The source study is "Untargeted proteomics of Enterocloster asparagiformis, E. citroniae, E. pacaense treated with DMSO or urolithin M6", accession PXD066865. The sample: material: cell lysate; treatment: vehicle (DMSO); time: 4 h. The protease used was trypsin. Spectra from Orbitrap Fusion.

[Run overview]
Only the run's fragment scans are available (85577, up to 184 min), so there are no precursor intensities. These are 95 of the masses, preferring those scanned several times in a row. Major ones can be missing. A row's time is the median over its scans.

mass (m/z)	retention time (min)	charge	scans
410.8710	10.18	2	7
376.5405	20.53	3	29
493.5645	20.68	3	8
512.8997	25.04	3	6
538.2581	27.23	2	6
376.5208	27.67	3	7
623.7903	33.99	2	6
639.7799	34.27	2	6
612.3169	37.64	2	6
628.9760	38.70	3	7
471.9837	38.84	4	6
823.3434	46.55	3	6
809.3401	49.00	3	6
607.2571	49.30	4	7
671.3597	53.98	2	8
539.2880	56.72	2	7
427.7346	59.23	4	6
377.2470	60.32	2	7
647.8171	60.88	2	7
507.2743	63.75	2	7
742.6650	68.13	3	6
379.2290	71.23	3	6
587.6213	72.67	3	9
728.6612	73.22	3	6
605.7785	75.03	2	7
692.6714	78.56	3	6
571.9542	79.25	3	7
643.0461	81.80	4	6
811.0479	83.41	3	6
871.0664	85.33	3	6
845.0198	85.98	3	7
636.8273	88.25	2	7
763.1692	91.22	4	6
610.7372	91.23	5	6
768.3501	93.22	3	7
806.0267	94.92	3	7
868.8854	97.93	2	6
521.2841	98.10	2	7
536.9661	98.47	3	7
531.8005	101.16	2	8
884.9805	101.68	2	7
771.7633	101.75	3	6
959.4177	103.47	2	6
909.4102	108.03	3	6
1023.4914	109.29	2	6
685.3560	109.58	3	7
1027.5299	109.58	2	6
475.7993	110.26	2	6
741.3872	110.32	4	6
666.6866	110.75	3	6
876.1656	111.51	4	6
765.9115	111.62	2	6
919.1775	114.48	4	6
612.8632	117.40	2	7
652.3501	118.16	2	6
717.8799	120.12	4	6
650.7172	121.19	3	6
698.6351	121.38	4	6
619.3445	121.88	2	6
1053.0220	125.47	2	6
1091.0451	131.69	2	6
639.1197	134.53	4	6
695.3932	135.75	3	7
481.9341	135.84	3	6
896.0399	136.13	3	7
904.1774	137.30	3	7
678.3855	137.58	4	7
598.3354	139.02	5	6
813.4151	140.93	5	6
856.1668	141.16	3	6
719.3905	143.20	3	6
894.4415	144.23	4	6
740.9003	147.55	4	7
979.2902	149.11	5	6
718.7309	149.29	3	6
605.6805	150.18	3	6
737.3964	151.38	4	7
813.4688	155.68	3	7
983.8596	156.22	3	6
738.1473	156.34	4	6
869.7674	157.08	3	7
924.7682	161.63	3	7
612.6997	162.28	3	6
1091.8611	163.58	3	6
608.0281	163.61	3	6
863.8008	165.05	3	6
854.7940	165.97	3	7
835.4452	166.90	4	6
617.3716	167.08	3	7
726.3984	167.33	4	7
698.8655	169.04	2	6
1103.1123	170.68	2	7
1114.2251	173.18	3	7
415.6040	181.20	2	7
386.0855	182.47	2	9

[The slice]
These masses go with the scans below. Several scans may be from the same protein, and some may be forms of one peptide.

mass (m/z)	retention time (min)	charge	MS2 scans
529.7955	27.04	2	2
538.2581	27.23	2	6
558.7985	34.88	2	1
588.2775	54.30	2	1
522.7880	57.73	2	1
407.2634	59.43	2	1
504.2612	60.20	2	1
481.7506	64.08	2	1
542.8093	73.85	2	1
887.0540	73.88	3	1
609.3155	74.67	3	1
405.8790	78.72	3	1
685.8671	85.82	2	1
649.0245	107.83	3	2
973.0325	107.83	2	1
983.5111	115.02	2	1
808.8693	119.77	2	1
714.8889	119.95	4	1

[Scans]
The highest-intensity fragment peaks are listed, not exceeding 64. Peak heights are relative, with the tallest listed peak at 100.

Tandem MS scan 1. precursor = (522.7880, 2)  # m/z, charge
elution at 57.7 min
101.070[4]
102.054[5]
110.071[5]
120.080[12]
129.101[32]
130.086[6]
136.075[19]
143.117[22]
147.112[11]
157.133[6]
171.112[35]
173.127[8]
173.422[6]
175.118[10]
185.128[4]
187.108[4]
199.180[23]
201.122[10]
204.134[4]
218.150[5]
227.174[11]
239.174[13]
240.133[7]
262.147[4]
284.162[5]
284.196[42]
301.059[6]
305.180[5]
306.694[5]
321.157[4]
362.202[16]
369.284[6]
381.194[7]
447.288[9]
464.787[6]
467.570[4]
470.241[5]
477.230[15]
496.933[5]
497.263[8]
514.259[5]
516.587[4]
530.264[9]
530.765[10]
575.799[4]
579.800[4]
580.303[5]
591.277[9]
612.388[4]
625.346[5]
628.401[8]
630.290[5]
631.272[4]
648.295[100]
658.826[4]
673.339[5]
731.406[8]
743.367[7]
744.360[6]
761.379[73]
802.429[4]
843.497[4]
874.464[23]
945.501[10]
Proposed peptide: no reliable match

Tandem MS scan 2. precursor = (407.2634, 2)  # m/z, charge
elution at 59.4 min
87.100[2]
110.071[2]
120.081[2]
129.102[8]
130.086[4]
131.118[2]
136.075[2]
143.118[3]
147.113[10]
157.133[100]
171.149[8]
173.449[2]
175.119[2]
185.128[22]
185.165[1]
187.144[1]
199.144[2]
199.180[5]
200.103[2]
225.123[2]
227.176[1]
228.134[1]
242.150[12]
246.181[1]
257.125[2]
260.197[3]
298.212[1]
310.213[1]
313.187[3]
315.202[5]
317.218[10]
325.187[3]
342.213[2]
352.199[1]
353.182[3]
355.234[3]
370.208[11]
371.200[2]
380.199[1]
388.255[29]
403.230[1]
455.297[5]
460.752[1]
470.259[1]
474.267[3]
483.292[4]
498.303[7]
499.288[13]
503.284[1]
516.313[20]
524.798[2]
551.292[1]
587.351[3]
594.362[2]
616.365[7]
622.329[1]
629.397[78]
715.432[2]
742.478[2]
Proposed peptide: AIIQAGIK
How sure: 0.99
Protein: dCMP deaminase family protein (WMQ36_11830, A0ABV1D5J8, Enterocloster hominis)
What each peak is: [(147.113, "y1"), (260.197, "y2"), (317.218, "y3"), (388.255, "y4"), (516.313, "y5"), (629.397, "y6"), (315.202, "y6++"), (742.478, "y7"), (185.128, "b2"), (298.212, "b3"), (129.102, "y1-H2O"), (130.086, "y1-NH3"), (499.288, "y5-NH3"), (157.133, "a2"), (199.180, "int II-CO"), (200.103, "int QA"), (227.176, "int II"), (242.150, "int IQ"), (257.125, "int QAG"), (313.187, "int IQA"), (355.234, "int IIQ"), (370.208, "int IQAG")]

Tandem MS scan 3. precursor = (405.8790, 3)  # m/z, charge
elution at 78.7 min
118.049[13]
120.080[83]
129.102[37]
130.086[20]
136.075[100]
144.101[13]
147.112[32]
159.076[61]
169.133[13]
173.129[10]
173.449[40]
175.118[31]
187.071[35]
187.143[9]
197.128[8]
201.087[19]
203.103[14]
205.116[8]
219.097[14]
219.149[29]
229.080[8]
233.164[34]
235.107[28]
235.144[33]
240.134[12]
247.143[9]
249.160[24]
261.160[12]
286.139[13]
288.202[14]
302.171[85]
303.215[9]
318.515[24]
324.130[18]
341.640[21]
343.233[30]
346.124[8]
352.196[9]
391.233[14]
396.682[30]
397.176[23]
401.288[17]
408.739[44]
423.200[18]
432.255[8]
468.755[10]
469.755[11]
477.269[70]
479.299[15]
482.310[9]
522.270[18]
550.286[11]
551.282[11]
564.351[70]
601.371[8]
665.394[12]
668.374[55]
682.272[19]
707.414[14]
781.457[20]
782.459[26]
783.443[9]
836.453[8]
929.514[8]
Proposed peptide: unknown

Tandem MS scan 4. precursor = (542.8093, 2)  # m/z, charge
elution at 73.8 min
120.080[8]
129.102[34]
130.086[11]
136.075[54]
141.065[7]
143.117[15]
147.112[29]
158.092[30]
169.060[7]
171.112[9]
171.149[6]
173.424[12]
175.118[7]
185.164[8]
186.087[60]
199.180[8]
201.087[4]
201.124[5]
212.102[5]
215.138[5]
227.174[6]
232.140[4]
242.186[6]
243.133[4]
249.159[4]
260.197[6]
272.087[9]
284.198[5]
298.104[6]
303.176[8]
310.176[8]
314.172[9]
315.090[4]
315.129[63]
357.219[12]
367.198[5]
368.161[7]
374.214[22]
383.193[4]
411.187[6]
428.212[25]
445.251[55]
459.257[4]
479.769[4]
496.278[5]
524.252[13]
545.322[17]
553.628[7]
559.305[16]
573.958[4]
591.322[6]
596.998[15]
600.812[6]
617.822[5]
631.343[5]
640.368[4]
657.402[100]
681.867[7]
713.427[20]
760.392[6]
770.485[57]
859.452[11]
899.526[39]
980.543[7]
Proposed peptide: NAEILVAAAGR
How sure: 0.99
Protein: Bifunctional protein FolD (folD, C0D6F2, [Clostridium] asparagiforme)
What each peak is: [(175.118, "y1"), (232.140, "y2"), (303.176, "y3"), (374.214, "y4"), (445.251, "y5"), (657.402, "y7"), (770.485, "y8"), (899.526, "y9"), (186.087, "b2"), (315.129, "b3"), (428.212, "b4"), (640.368, "b6"), (169.060, "b2-NH3"), (298.104, "b3-NH3"), (411.187, "b4-NH3"), (158.092, "a2"), (143.117, "int VA-CO"), (171.112, "int VA"), (199.180, "int IL-CO"), (201.087, "int AE"), (215.138, "int EI-CO"), (227.174, "int IL"), (243.133, "int EI"), (284.198, "int LVA"), (314.172, "int AEI")]

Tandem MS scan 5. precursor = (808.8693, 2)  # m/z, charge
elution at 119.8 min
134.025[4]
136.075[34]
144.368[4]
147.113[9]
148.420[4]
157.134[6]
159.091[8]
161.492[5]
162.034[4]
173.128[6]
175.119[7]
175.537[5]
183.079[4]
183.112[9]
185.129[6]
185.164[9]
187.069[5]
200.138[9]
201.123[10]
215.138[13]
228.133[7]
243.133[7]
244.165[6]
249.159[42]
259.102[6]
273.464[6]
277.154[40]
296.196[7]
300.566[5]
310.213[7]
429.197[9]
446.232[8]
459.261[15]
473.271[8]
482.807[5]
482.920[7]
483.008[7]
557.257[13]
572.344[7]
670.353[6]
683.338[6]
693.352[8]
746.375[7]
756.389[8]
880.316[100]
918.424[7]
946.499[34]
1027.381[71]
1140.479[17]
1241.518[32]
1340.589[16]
Proposed peptide: LYVTLFPC[+58.0055]NEC[+58.0055]AK
How sure: 0.90
Protein: dCMP deaminase family protein (WMQ36_11830, A0ABV1D5J8, Enterocloster hominis)
What each peak is: [(147.113, "y1"), (880.316, "y7"), (1027.381, "y8"), (1140.479, "y9"), (1241.518, "y10"), (1340.589, "y11"), (277.154, "b2"), (200.138, "y2-H2O"), (201.123, "y2-NH3"), (459.261, "b4-H2O"), (572.344, "b5-H2O"), (249.159, "a2"), (215.138, "int TL"), (136.075, "Imm-Y")]

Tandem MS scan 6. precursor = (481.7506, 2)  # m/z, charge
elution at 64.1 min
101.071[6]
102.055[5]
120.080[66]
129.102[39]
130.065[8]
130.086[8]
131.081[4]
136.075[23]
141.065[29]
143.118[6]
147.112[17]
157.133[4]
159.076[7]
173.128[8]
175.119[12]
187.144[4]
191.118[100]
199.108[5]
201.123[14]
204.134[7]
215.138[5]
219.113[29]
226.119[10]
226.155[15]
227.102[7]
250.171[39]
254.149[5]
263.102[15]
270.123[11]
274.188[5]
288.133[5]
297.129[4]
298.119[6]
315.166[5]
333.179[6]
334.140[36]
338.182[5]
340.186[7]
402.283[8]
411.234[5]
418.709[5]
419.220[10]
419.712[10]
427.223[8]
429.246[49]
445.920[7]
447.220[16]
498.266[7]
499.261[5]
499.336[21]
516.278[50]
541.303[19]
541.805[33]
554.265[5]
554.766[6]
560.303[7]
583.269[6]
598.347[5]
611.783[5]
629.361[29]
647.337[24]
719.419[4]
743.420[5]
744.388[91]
Proposed peptide: AFDISPQGK
How sure: 0.99
Protein: Bifunctional protein FolD (folD, C0D6F2, [Clostridium] asparagiforme)
What each peak is: [(147.112, "y1"), (204.134, "y2"), (429.246, "y4"), (516.278, "y5"), (629.361, "y6"), (744.388, "y7"), (219.113, "b2"), (334.140, "b3"), (447.220, "b4"), (129.102, "y1-H2O"), (130.086, "y1-NH3"), (315.166, "y3-NH3"), (411.234, "y4-H2O"), (498.266, "y5-H2O"), (191.118, "a2"), (173.128, "int IS-CO"), (201.123, "int IS"), (226.119, "int PQ"), (263.102, "int FD"), (101.071, "Imm-Q"), (120.080, "Imm-F")]

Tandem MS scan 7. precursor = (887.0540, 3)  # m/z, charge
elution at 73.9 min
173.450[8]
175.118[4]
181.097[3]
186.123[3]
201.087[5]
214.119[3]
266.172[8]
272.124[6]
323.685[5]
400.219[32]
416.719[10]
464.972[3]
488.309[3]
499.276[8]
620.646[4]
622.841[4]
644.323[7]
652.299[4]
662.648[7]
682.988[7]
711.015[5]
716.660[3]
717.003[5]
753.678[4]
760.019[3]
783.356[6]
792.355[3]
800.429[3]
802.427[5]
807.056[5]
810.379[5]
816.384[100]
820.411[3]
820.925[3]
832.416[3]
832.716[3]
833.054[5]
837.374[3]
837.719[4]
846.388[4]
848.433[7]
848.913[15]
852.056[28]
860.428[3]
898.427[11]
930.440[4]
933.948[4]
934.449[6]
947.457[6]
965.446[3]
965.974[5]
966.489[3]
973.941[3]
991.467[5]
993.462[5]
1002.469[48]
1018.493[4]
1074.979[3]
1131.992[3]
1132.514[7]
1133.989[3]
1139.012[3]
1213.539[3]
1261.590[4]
Proposed peptide: unidentified

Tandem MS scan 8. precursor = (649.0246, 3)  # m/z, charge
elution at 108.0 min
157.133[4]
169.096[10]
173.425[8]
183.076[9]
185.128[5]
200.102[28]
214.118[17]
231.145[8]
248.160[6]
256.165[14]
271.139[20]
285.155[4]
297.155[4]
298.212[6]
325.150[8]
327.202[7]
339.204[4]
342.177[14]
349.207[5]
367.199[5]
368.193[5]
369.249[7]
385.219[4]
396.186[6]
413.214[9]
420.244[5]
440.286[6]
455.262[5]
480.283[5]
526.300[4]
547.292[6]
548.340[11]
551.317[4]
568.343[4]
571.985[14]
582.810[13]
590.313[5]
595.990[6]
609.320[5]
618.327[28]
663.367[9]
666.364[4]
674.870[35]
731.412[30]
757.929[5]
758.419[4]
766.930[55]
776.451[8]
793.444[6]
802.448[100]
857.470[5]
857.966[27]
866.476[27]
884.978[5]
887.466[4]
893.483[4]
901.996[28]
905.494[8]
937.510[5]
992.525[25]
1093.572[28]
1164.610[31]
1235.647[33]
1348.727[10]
Proposed peptide: AAAQAALLAATSEIDKATTK
How sure: 0.99
Protein: Small ribosomal subunit protein bS20 (rpsT, C0CYW2, [Clostridium] asparagiforme)
What each peak is: [(248.160, "y2"), (349.207, "y3"), (420.244, "y4"), (548.340, "y5"), (663.367, "y6"), (776.451, "y7"), (905.494, "y8"), (992.525, "y9"), (1093.572, "y10"), (547.292, "y10++"), (1164.610, "y11"), (582.810, "y11++"), (1235.647, "y12"), (618.327, "y12++"), (1348.727, "y13"), (674.870, "y13++"), (731.412, "y14++"), (766.930, "y15++"), (802.448, "y16++"), (866.476, "y17++"), (901.996, "y18++"), (937.510, "y19++"), (214.118, "b3"), (342.177, "b4"), (413.214, "b5"), (609.320, "y12-H2O++"), (757.929, "y15-H2O++"), (758.419, "y15-NH3++"), (793.444, "y16-H2O++"), (857.470, "y17-H2O++"), (857.966, "y17-NH3++"), (893.483, "y18-NH3++"), (325.150, "b4-NH3"), (396.186, "b5-NH3"), (385.219, "a5"), (157.133, "int AL-CO"), (185.128, "int AL"), (200.102, "int AQ"), (256.165, "int AAL"), (271.139, "int AAQ"), (298.212, "int ALL"), (369.249, "int AALL")]

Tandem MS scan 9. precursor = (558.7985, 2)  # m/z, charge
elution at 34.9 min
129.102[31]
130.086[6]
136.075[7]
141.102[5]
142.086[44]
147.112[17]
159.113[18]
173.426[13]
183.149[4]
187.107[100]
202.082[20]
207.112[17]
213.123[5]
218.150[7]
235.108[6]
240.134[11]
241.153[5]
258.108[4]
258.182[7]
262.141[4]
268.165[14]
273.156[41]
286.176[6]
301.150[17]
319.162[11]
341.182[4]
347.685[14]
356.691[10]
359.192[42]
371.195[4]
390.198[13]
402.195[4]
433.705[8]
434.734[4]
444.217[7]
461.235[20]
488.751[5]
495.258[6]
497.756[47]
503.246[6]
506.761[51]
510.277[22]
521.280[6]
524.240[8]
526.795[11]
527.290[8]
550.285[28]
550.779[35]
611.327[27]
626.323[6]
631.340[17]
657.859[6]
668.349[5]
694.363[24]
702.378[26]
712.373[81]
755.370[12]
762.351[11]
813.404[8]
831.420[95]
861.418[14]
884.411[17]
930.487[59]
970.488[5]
Proposed peptide: K[Carboxymethyl]VEAAVAAGDK
How sure: 0.75
Protein: Small ribosomal subunit protein bS20 (rpsT, C0CYW2, [Clostridium] asparagiforme), if the peptide is right
What each peak is: [(147.112, "y1"), (262.141, "y2"), (319.162, "y3"), (390.198, "y4"), (461.235, "y5"), (631.340, "y7"), (702.378, "y8"), (831.420, "y9"), (930.487, "y10"), (286.176, "b2"), (970.488, "b10"), (129.102, "y1-H2O"), (130.086, "y1-NH3"), (301.150, "y3-H2O"), (813.404, "y9-H2O"), (268.165, "b2-H2O"), (159.113, "a1"), (258.182, "a2"), (550.285, "precursor-NH3++")]

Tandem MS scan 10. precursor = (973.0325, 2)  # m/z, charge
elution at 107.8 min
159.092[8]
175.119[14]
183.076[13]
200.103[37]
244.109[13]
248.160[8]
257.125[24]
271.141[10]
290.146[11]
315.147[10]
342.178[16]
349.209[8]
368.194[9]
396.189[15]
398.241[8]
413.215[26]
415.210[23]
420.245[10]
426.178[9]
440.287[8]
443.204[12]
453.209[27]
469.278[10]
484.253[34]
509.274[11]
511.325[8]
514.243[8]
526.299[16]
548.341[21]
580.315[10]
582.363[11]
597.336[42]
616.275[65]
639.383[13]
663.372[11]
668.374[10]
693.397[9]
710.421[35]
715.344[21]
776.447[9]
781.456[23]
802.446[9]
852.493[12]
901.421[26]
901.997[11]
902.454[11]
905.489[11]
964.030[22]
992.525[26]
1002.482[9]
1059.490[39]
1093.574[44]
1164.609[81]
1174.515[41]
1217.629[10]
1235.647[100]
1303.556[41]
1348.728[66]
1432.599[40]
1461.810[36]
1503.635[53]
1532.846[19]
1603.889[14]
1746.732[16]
Same neutral mass as scan 8, in a different charge state and at about the same time. Recurring here: scan 8's y8, y9, y10, y11, y12, y13, y16++ and y18++.
Proposed peptide: AAAQAALLAATSEIDKATTK
How sure: 0.99
Protein: Small ribosomal subunit protein bS20 (rpsT, C0CYW2, [Clostridium] asparagiforme)
What each peak is: [(248.160, "y2"), (349.209, "y3"), (420.245, "y4"), (548.341, "y5"), (663.372, "y6"), (776.447, "y7"), (905.489, "y8"), (992.525, "y9"), (1093.574, "y10"), (1164.609, "y11"), (1235.647, "y12"), (1348.728, "y13"), (1461.810, "y14"), (1532.846, "y15"), (1603.889, "y16"), (802.446, "y16++"), (901.997, "y18++"), (342.178, "b4"), (413.215, "b5"), (484.253, "b6"), (597.336, "b7"), (710.421, "b8"), (781.456, "b9"), (852.493, "b10"), (1217.629, "y12-H2O"), (396.189, "b5-NH3"), (580.315, "b7-NH3"), (693.397, "b8-NH3"), (964.030, "precursor-H2O++"), (200.103, "int AQ"), (271.141, "int AAQ")]

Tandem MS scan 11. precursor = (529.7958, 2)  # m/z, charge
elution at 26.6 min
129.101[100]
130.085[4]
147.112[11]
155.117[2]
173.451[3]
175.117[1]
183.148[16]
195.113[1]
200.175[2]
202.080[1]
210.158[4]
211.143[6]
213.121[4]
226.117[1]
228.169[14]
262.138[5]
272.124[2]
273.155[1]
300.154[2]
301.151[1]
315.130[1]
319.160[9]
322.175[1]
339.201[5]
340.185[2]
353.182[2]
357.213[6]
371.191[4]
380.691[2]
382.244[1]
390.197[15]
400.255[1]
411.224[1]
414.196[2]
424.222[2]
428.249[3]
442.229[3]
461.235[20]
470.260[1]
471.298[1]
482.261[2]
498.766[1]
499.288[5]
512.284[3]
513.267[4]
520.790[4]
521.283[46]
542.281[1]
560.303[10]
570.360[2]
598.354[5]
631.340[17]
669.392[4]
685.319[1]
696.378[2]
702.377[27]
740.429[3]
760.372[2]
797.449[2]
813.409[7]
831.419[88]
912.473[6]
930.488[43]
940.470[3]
Proposed peptide: KVEAAVAAGDK
How sure: 0.99
Protein: Small ribosomal subunit protein bS20 (rpsT, C0CYW2, [Clostridium] asparagiforme)
What each peak is: [(147.112, "y1"), (262.138, "y2"), (319.160, "y3"), (390.197, "y4"), (461.235, "y5"), (560.303, "y6"), (631.340, "y7"), (702.377, "y8"), (831.419, "y9"), (930.488, "y10"), (228.169, "b2"), (357.213, "b3"), (428.249, "b4"), (499.288, "b5"), (598.354, "b6"), (669.392, "b7"), (740.429, "b8"), (797.449, "b9"), (912.473, "b10"), (129.101, "y1-H2O"), (130.085, "y1-NH3"), (301.151, "y3-H2O"), (813.409, "y9-H2O"), (210.158, "b2-H2O"), (211.143, "b2-NH3"), (339.201, "b3-H2O"), (340.185, "b3-NH3"), (411.224, "b4-NH3"), (482.261, "b5-NH3"), (200.175, "a2"), (400.255, "a4"), (570.360, "a6"), (520.790, "precursor-H2O++"), (521.283, "precursor-NH3++"), (272.124, "int EAA"), (300.154, "int VEA"), (315.130, "int AAGD"), (371.191, "int VEAA")]

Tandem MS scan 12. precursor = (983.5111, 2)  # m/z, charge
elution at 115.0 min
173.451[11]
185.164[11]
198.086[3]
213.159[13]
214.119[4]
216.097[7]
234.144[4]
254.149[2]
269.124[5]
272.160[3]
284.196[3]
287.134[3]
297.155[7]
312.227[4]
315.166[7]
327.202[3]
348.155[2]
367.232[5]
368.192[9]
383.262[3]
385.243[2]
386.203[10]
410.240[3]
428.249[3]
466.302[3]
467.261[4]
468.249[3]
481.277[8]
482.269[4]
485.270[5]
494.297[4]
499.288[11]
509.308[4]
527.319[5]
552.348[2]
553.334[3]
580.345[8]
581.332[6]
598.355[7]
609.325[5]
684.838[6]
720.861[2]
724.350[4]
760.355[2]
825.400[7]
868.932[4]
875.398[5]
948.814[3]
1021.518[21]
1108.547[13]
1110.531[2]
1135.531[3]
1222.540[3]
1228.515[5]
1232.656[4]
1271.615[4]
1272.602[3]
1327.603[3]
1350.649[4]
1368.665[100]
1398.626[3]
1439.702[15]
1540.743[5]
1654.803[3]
Proposed peptide: VIVNTAPYSPVTDDFLSK
How sure: 0.99
Protein: Ribokinase (rbsK, A0A3E2VJ40, Enterocloster citroniae)
What each peak is: [(234.144, "y2"), (494.297, "y4"), (609.325, "y5"), (724.350, "y6"), (825.400, "y7"), (1021.518, "y9"), (1108.547, "y10"), (1271.615, "y11"), (1368.665, "y12"), (684.838, "y12++"), (1439.702, "y13"), (1540.743, "y14"), (1654.803, "y15"), (213.159, "b2"), (312.227, "b3"), (527.319, "b5"), (598.355, "b6"), (1350.649, "y12-H2O"), (868.932, "y16-NH3++"), (509.308, "b5-H2O"), (580.345, "b6-H2O"), (581.332, "b6-NH3"), (185.164, "a2"), (198.086, "int NT-H2O"), (214.119, "int VN"), (216.097, "int NT"), (269.124, "int NTA-H2O"), (287.134, "int NTA"), (297.155, "int VNT-H2O"), (315.166, "int VNT"), (327.202, "int IVN"), (348.155, "int PYS"), (386.203, "int VNTA"), (428.249, "int IVNT")]

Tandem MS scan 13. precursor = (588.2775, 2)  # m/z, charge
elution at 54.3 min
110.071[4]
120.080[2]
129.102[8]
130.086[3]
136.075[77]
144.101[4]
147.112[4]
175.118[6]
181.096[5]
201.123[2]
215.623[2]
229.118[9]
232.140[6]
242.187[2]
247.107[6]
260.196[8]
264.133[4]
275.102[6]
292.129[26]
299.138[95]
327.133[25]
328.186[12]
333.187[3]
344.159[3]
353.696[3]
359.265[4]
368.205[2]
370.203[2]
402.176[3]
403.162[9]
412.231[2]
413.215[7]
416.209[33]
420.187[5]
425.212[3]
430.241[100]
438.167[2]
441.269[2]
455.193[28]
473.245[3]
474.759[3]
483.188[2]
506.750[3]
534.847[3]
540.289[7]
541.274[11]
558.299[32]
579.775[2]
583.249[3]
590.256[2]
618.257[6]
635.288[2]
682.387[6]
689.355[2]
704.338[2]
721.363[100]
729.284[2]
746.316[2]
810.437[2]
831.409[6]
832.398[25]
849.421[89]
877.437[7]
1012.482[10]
Proposed peptide: YYQYQPTGR
How sure: 0.99
Protein: dCMP deaminase family protein (WMQ36_11830, A0ABV1D5J8, Enterocloster hominis)
What each peak is: [(175.118, "y1"), (232.140, "y2"), (333.187, "y3"), (430.241, "y4"), (215.623, "y4++"), (558.299, "y5"), (721.363, "y6"), (849.421, "y7"), (425.212, "y7++"), (1012.482, "y8"), (506.750, "y8++"), (327.133, "b2"), (455.193, "b3"), (618.257, "b4"), (746.316, "b5"), (412.231, "y4-H2O"), (413.215, "y4-NH3"), (540.289, "y5-H2O"), (541.274, "y5-NH3"), (704.338, "y6-NH3"), (831.409, "y7-H2O"), (832.398, "y7-NH3"), (416.209, "y7-H2O++"), (438.167, "b3-NH3"), (729.284, "b5-NH3"), (299.138, "a2"), (590.256, "a4"), (264.133, "int YQ-CO"), (292.129, "int YQ"), (420.187, "int QYQ"), (583.249, "int YQYQ"), (136.075, "Imm-Y")]

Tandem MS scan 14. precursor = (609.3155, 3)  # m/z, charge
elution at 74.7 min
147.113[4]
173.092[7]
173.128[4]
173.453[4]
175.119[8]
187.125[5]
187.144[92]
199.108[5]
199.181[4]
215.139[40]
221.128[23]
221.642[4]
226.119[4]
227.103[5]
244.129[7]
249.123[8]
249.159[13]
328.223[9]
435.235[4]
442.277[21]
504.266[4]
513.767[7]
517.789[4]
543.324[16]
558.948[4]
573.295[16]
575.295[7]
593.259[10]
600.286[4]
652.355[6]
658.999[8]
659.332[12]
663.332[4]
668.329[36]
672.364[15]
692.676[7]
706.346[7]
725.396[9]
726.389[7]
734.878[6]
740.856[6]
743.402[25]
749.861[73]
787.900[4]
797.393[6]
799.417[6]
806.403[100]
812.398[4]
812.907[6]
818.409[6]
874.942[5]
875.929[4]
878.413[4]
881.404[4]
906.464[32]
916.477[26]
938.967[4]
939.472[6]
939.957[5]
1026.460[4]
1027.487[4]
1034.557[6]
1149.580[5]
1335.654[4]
Proposed peptide: TIIYGEDKYAETPAVR
How sure: 0.99
Protein: dCMP deaminase family protein (WMQ36_11830, A0ABV1D5J8, Enterocloster hominis)
What each peak is: [(175.119, "y1"), (442.277, "y4"), (221.642, "y4++"), (543.324, "y5"), (672.364, "y6"), (743.402, "y7"), (906.464, "y8"), (1034.557, "y9"), (517.789, "y9++"), (1149.580, "y10"), (575.295, "y10++"), (1335.654, "y12"), (668.329, "y12++"), (749.861, "y13++"), (806.403, "y14++"), (215.139, "b2"), (328.223, "b3"), (725.396, "y7-H2O"), (740.856, "y13-H2O++"), (797.393, "y14-H2O++"), (659.332, "b6-H2O"), (187.144, "a2"), (199.108, "int TP"), (244.129, "int DK")]

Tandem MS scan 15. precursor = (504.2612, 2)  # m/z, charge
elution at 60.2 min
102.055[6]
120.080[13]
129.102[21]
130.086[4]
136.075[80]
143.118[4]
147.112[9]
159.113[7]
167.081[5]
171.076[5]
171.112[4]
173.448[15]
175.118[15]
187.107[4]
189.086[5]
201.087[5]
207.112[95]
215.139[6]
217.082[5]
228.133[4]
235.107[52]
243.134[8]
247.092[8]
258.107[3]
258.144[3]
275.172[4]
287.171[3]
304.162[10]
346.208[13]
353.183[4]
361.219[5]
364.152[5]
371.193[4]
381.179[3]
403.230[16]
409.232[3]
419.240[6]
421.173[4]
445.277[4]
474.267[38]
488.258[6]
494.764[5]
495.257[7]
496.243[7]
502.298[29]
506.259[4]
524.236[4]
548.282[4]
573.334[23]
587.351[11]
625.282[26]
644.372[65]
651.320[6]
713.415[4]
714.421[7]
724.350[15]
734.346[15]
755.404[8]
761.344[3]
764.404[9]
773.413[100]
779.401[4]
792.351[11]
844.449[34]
Proposed peptide: YAEGLAVER
How sure: 0.99
Protein: ATPase (WMQ36_14935, A0ABV1DAT1, Enterocloster hominis)
What each peak is: [(175.118, "y1"), (304.162, "y2"), (403.230, "y3"), (474.267, "y4"), (587.351, "y5"), (644.372, "y6"), (773.413, "y7"), (844.449, "y8"), (235.107, "b2"), (364.152, "b3"), (421.173, "b4"), (755.404, "y7-H2O"), (207.112, "a2"), (495.257, "precursor-H2O++"), (143.118, "int GL-CO"), (171.112, "int GL"), (201.087, "int AE"), (258.107, "int AEG"), (371.193, "int AEGL"), (102.055, "Imm-E"), (136.075, "Imm-Y")]

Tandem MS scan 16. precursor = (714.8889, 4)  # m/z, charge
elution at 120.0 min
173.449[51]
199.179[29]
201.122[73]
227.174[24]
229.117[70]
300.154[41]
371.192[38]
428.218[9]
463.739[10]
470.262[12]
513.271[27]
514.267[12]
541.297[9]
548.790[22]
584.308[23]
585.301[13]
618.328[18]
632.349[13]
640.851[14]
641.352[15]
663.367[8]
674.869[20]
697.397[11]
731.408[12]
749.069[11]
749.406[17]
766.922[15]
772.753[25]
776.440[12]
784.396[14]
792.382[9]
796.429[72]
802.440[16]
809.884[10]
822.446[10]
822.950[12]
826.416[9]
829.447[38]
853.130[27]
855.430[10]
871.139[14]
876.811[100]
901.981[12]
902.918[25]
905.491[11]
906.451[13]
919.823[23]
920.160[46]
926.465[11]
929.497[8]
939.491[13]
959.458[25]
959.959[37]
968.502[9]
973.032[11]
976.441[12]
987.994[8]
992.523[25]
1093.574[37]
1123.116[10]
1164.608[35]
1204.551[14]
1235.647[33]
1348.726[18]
Against scan 8, the neutral mass is about 911.47 Da heavier. Recurring here: scan 8's y11, y12, y12++, y13, y13++, y14++, y15++ and y16++.
Proposed peptide: VEAAVAAGDKAAAQAALLAATSEIDKATTK
How sure: 0.99
Protein: Small ribosomal subunit protein bS20 (rpsT, C0CYW2, [Clostridium] asparagiforme)
What each peak is: [(663.367, "y6"), (776.440, "y7"), (905.491, "y8"), (992.523, "y9"), (1093.574, "y10"), (1164.608, "y11"), (1235.647, "y12"), (618.328, "y12++"), (1348.726, "y13"), (674.869, "y13++"), (731.408, "y14++"), (766.922, "y15++"), (802.440, "y16++"), (973.032, "y20++"), (1123.116, "y23++"), (749.069, "y23+++"), (772.753, "y24+++"), (796.429, "y25+++"), (829.447, "y26+++"), (853.130, "y27+++"), (876.811, "y28+++"), (919.823, "y29+++"), (229.117, "b2"), (300.154, "b3"), (371.192, "b4"), (470.262, "b5"), (541.297, "b6"), (201.122, "a2"), (199.179, "int LL-CO"), (227.174, "int LL"), (749.406, "y23+++ isotope"), (920.160, "y29+++ isotope")]

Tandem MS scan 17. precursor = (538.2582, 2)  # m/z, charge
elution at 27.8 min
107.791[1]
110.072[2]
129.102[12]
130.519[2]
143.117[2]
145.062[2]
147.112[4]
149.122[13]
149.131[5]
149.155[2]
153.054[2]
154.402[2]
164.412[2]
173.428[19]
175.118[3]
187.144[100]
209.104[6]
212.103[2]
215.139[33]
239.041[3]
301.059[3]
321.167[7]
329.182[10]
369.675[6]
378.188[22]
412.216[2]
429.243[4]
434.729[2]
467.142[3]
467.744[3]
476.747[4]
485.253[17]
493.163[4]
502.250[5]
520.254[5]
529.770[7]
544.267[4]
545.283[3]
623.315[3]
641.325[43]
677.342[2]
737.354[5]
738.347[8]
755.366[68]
Proposed peptide: no reliable match

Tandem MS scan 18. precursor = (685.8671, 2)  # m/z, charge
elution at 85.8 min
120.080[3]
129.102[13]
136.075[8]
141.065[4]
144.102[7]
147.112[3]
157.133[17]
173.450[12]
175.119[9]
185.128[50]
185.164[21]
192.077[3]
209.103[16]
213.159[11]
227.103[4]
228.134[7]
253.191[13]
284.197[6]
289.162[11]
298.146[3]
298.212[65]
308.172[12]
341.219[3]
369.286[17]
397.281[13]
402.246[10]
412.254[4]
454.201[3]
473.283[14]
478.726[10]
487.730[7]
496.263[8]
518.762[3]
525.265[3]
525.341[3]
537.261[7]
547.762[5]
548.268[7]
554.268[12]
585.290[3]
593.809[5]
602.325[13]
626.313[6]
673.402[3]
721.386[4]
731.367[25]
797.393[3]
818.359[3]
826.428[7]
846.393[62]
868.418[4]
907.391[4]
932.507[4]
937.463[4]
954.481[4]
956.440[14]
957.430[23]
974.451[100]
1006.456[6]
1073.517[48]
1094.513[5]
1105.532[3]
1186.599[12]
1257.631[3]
Proposed peptide: LALVQDEEALNR
How sure: 0.99
Protein: Aminotransferase (ABID13_000403, A0ABV2FRZ7, Enterocloster citroniae)
What each peak is: [(175.119, "y1"), (289.162, "y2"), (402.246, "y3"), (473.283, "y4"), (602.325, "y5"), (731.367, "y6"), (846.393, "y7"), (974.451, "y8"), (487.730, "y8++"), (1073.517, "y9"), (537.261, "y9++"), (1186.599, "y10"), (593.809, "y10++"), (1257.631, "y11"), (185.128, "b2"), (298.212, "b3"), (397.281, "b4"), (525.341, "b5"), (956.440, "y8-H2O"), (957.430, "y8-NH3"), (478.726, "y8-H2O++"), (157.133, "a2"), (369.286, "a4"), (185.164, "int LV-CO"), (213.159, "int LV"), (228.134, "int VQ"), (284.197, "int ALV"), (341.219, "int LVQ"), (412.254, "int ALVQ")]

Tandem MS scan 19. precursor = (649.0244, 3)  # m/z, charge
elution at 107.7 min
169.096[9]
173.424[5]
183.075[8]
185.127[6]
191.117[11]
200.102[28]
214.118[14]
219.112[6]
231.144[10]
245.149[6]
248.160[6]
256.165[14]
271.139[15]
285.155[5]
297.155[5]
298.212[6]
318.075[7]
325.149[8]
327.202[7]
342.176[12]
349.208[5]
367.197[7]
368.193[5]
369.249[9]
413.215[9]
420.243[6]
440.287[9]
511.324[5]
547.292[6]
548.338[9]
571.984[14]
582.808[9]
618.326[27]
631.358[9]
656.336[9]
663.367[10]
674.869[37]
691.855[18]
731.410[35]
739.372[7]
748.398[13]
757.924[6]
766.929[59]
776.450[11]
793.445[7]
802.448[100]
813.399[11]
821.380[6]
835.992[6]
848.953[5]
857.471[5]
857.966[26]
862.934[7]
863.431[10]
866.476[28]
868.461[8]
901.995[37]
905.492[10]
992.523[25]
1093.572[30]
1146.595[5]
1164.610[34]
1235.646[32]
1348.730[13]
The same precursor as scan 8 and at about the same time. The peaks in common include that scan's y12++, y13, y13++, y14++, y15++, y16++, y17++ and y18++.
Proposed peptide: AAAQAALLAATSEIDKATTK
How sure: 0.99
Protein: Small ribosomal subunit protein bS20 (rpsT, C0CYW2, [Clostridium] asparagiforme)
What each peak is: [(248.160, "y2"), (349.208, "y3"), (420.243, "y4"), (548.338, "y5"), (663.367, "y6"), (776.450, "y7"), (905.492, "y8"), (992.523, "y9"), (1093.572, "y10"), (547.292, "y10++"), (1164.610, "y11"), (582.808, "y11++"), (1235.646, "y12"), (618.326, "y12++"), (1348.730, "y13"), (674.869, "y13++"), (731.410, "y14++"), (766.929, "y15++"), (802.448, "y16++"), (866.476, "y17++"), (901.995, "y18++"), (214.118, "b3"), (342.176, "b4"), (413.215, "b5"), (1146.595, "y11-H2O"), (757.924, "y15-H2O++"), (793.445, "y16-H2O++"), (857.471, "y17-H2O++"), (857.966, "y17-NH3++"), (325.149, "b4-NH3"), (185.127, "int AL"), (200.102, "int AQ"), (256.165, "int AAL"), (271.139, "int AAQ"), (298.212, "int ALL"), (369.249, "int AALL")]

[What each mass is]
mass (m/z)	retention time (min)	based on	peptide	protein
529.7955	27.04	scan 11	KVEAAVAAGDK	rpsT
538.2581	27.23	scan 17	unlabelled	-
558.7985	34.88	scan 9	K[Carboxymethyl]VEAAVAAGDK (uncertain)	rpsT, if the peptide is right
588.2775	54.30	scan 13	YYQYQPTGR	dCMP deaminase family protein (A0ABV1D5J8)
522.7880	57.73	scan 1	unlabelled	-
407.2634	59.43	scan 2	AIIQAGIK	dCMP deaminase family protein (A0ABV1D5J8)
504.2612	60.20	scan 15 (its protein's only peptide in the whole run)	YAEGLAVER	ATPase (A0ABV1DAT1) (rests on one peptide)
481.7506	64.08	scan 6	AFDISPQGK	folD
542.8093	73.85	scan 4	NAEILVAAAGR	folD
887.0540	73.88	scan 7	unlabelled	-
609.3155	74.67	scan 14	TIIYGEDKYAETPAVR	dCMP deaminase family protein (A0ABV1D5J8)
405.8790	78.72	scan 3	unlabelled	-
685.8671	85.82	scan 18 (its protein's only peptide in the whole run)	LALVQDEEALNR	Aminotransferase (A0ABV2FRZ7) (rests on one peptide)
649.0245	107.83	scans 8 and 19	AAAQAALLAATSEIDKATTK	rpsT
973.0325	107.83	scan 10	AAAQAALLAATSEIDKATTK	rpsT
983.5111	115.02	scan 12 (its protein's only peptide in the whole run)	VIVNTAPYSPVTDDFLSK	rbsK (rests on one peptide)
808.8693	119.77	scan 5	LYVTLFPC[+58.0055]NEC[+58.0055]AK	dCMP deaminase family protein (A0ABV1D5J8)
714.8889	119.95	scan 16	VEAAVAAGDKAAAQAALLAATSEIDKATTK	rpsT

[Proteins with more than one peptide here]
- Scans 2, 5, 13 and 14: 4 peptides of dCMP deaminase family protein (WMQ36_11830, A0ABV1D5J8, Enterocloster hominis). These scans cover residues 101-137 and 150-158 of its 164 residues.
- Scans 4 and 6: 2 peptides of Bifunctional protein FolD (folD, C0D6F2, [Clostridium] asparagiforme). These scans cover residues 148-156 and 198-208 of its 279 residues.
- Scans 8, 10, 11, 16 and 19: 3 peptides of Small ribosomal subunit protein bS20 (rpsT, C0CYW2, [Clostridium] asparagiforme). These scans cover residues 42-72 of its 95 residues. Scan 9 may belong here too.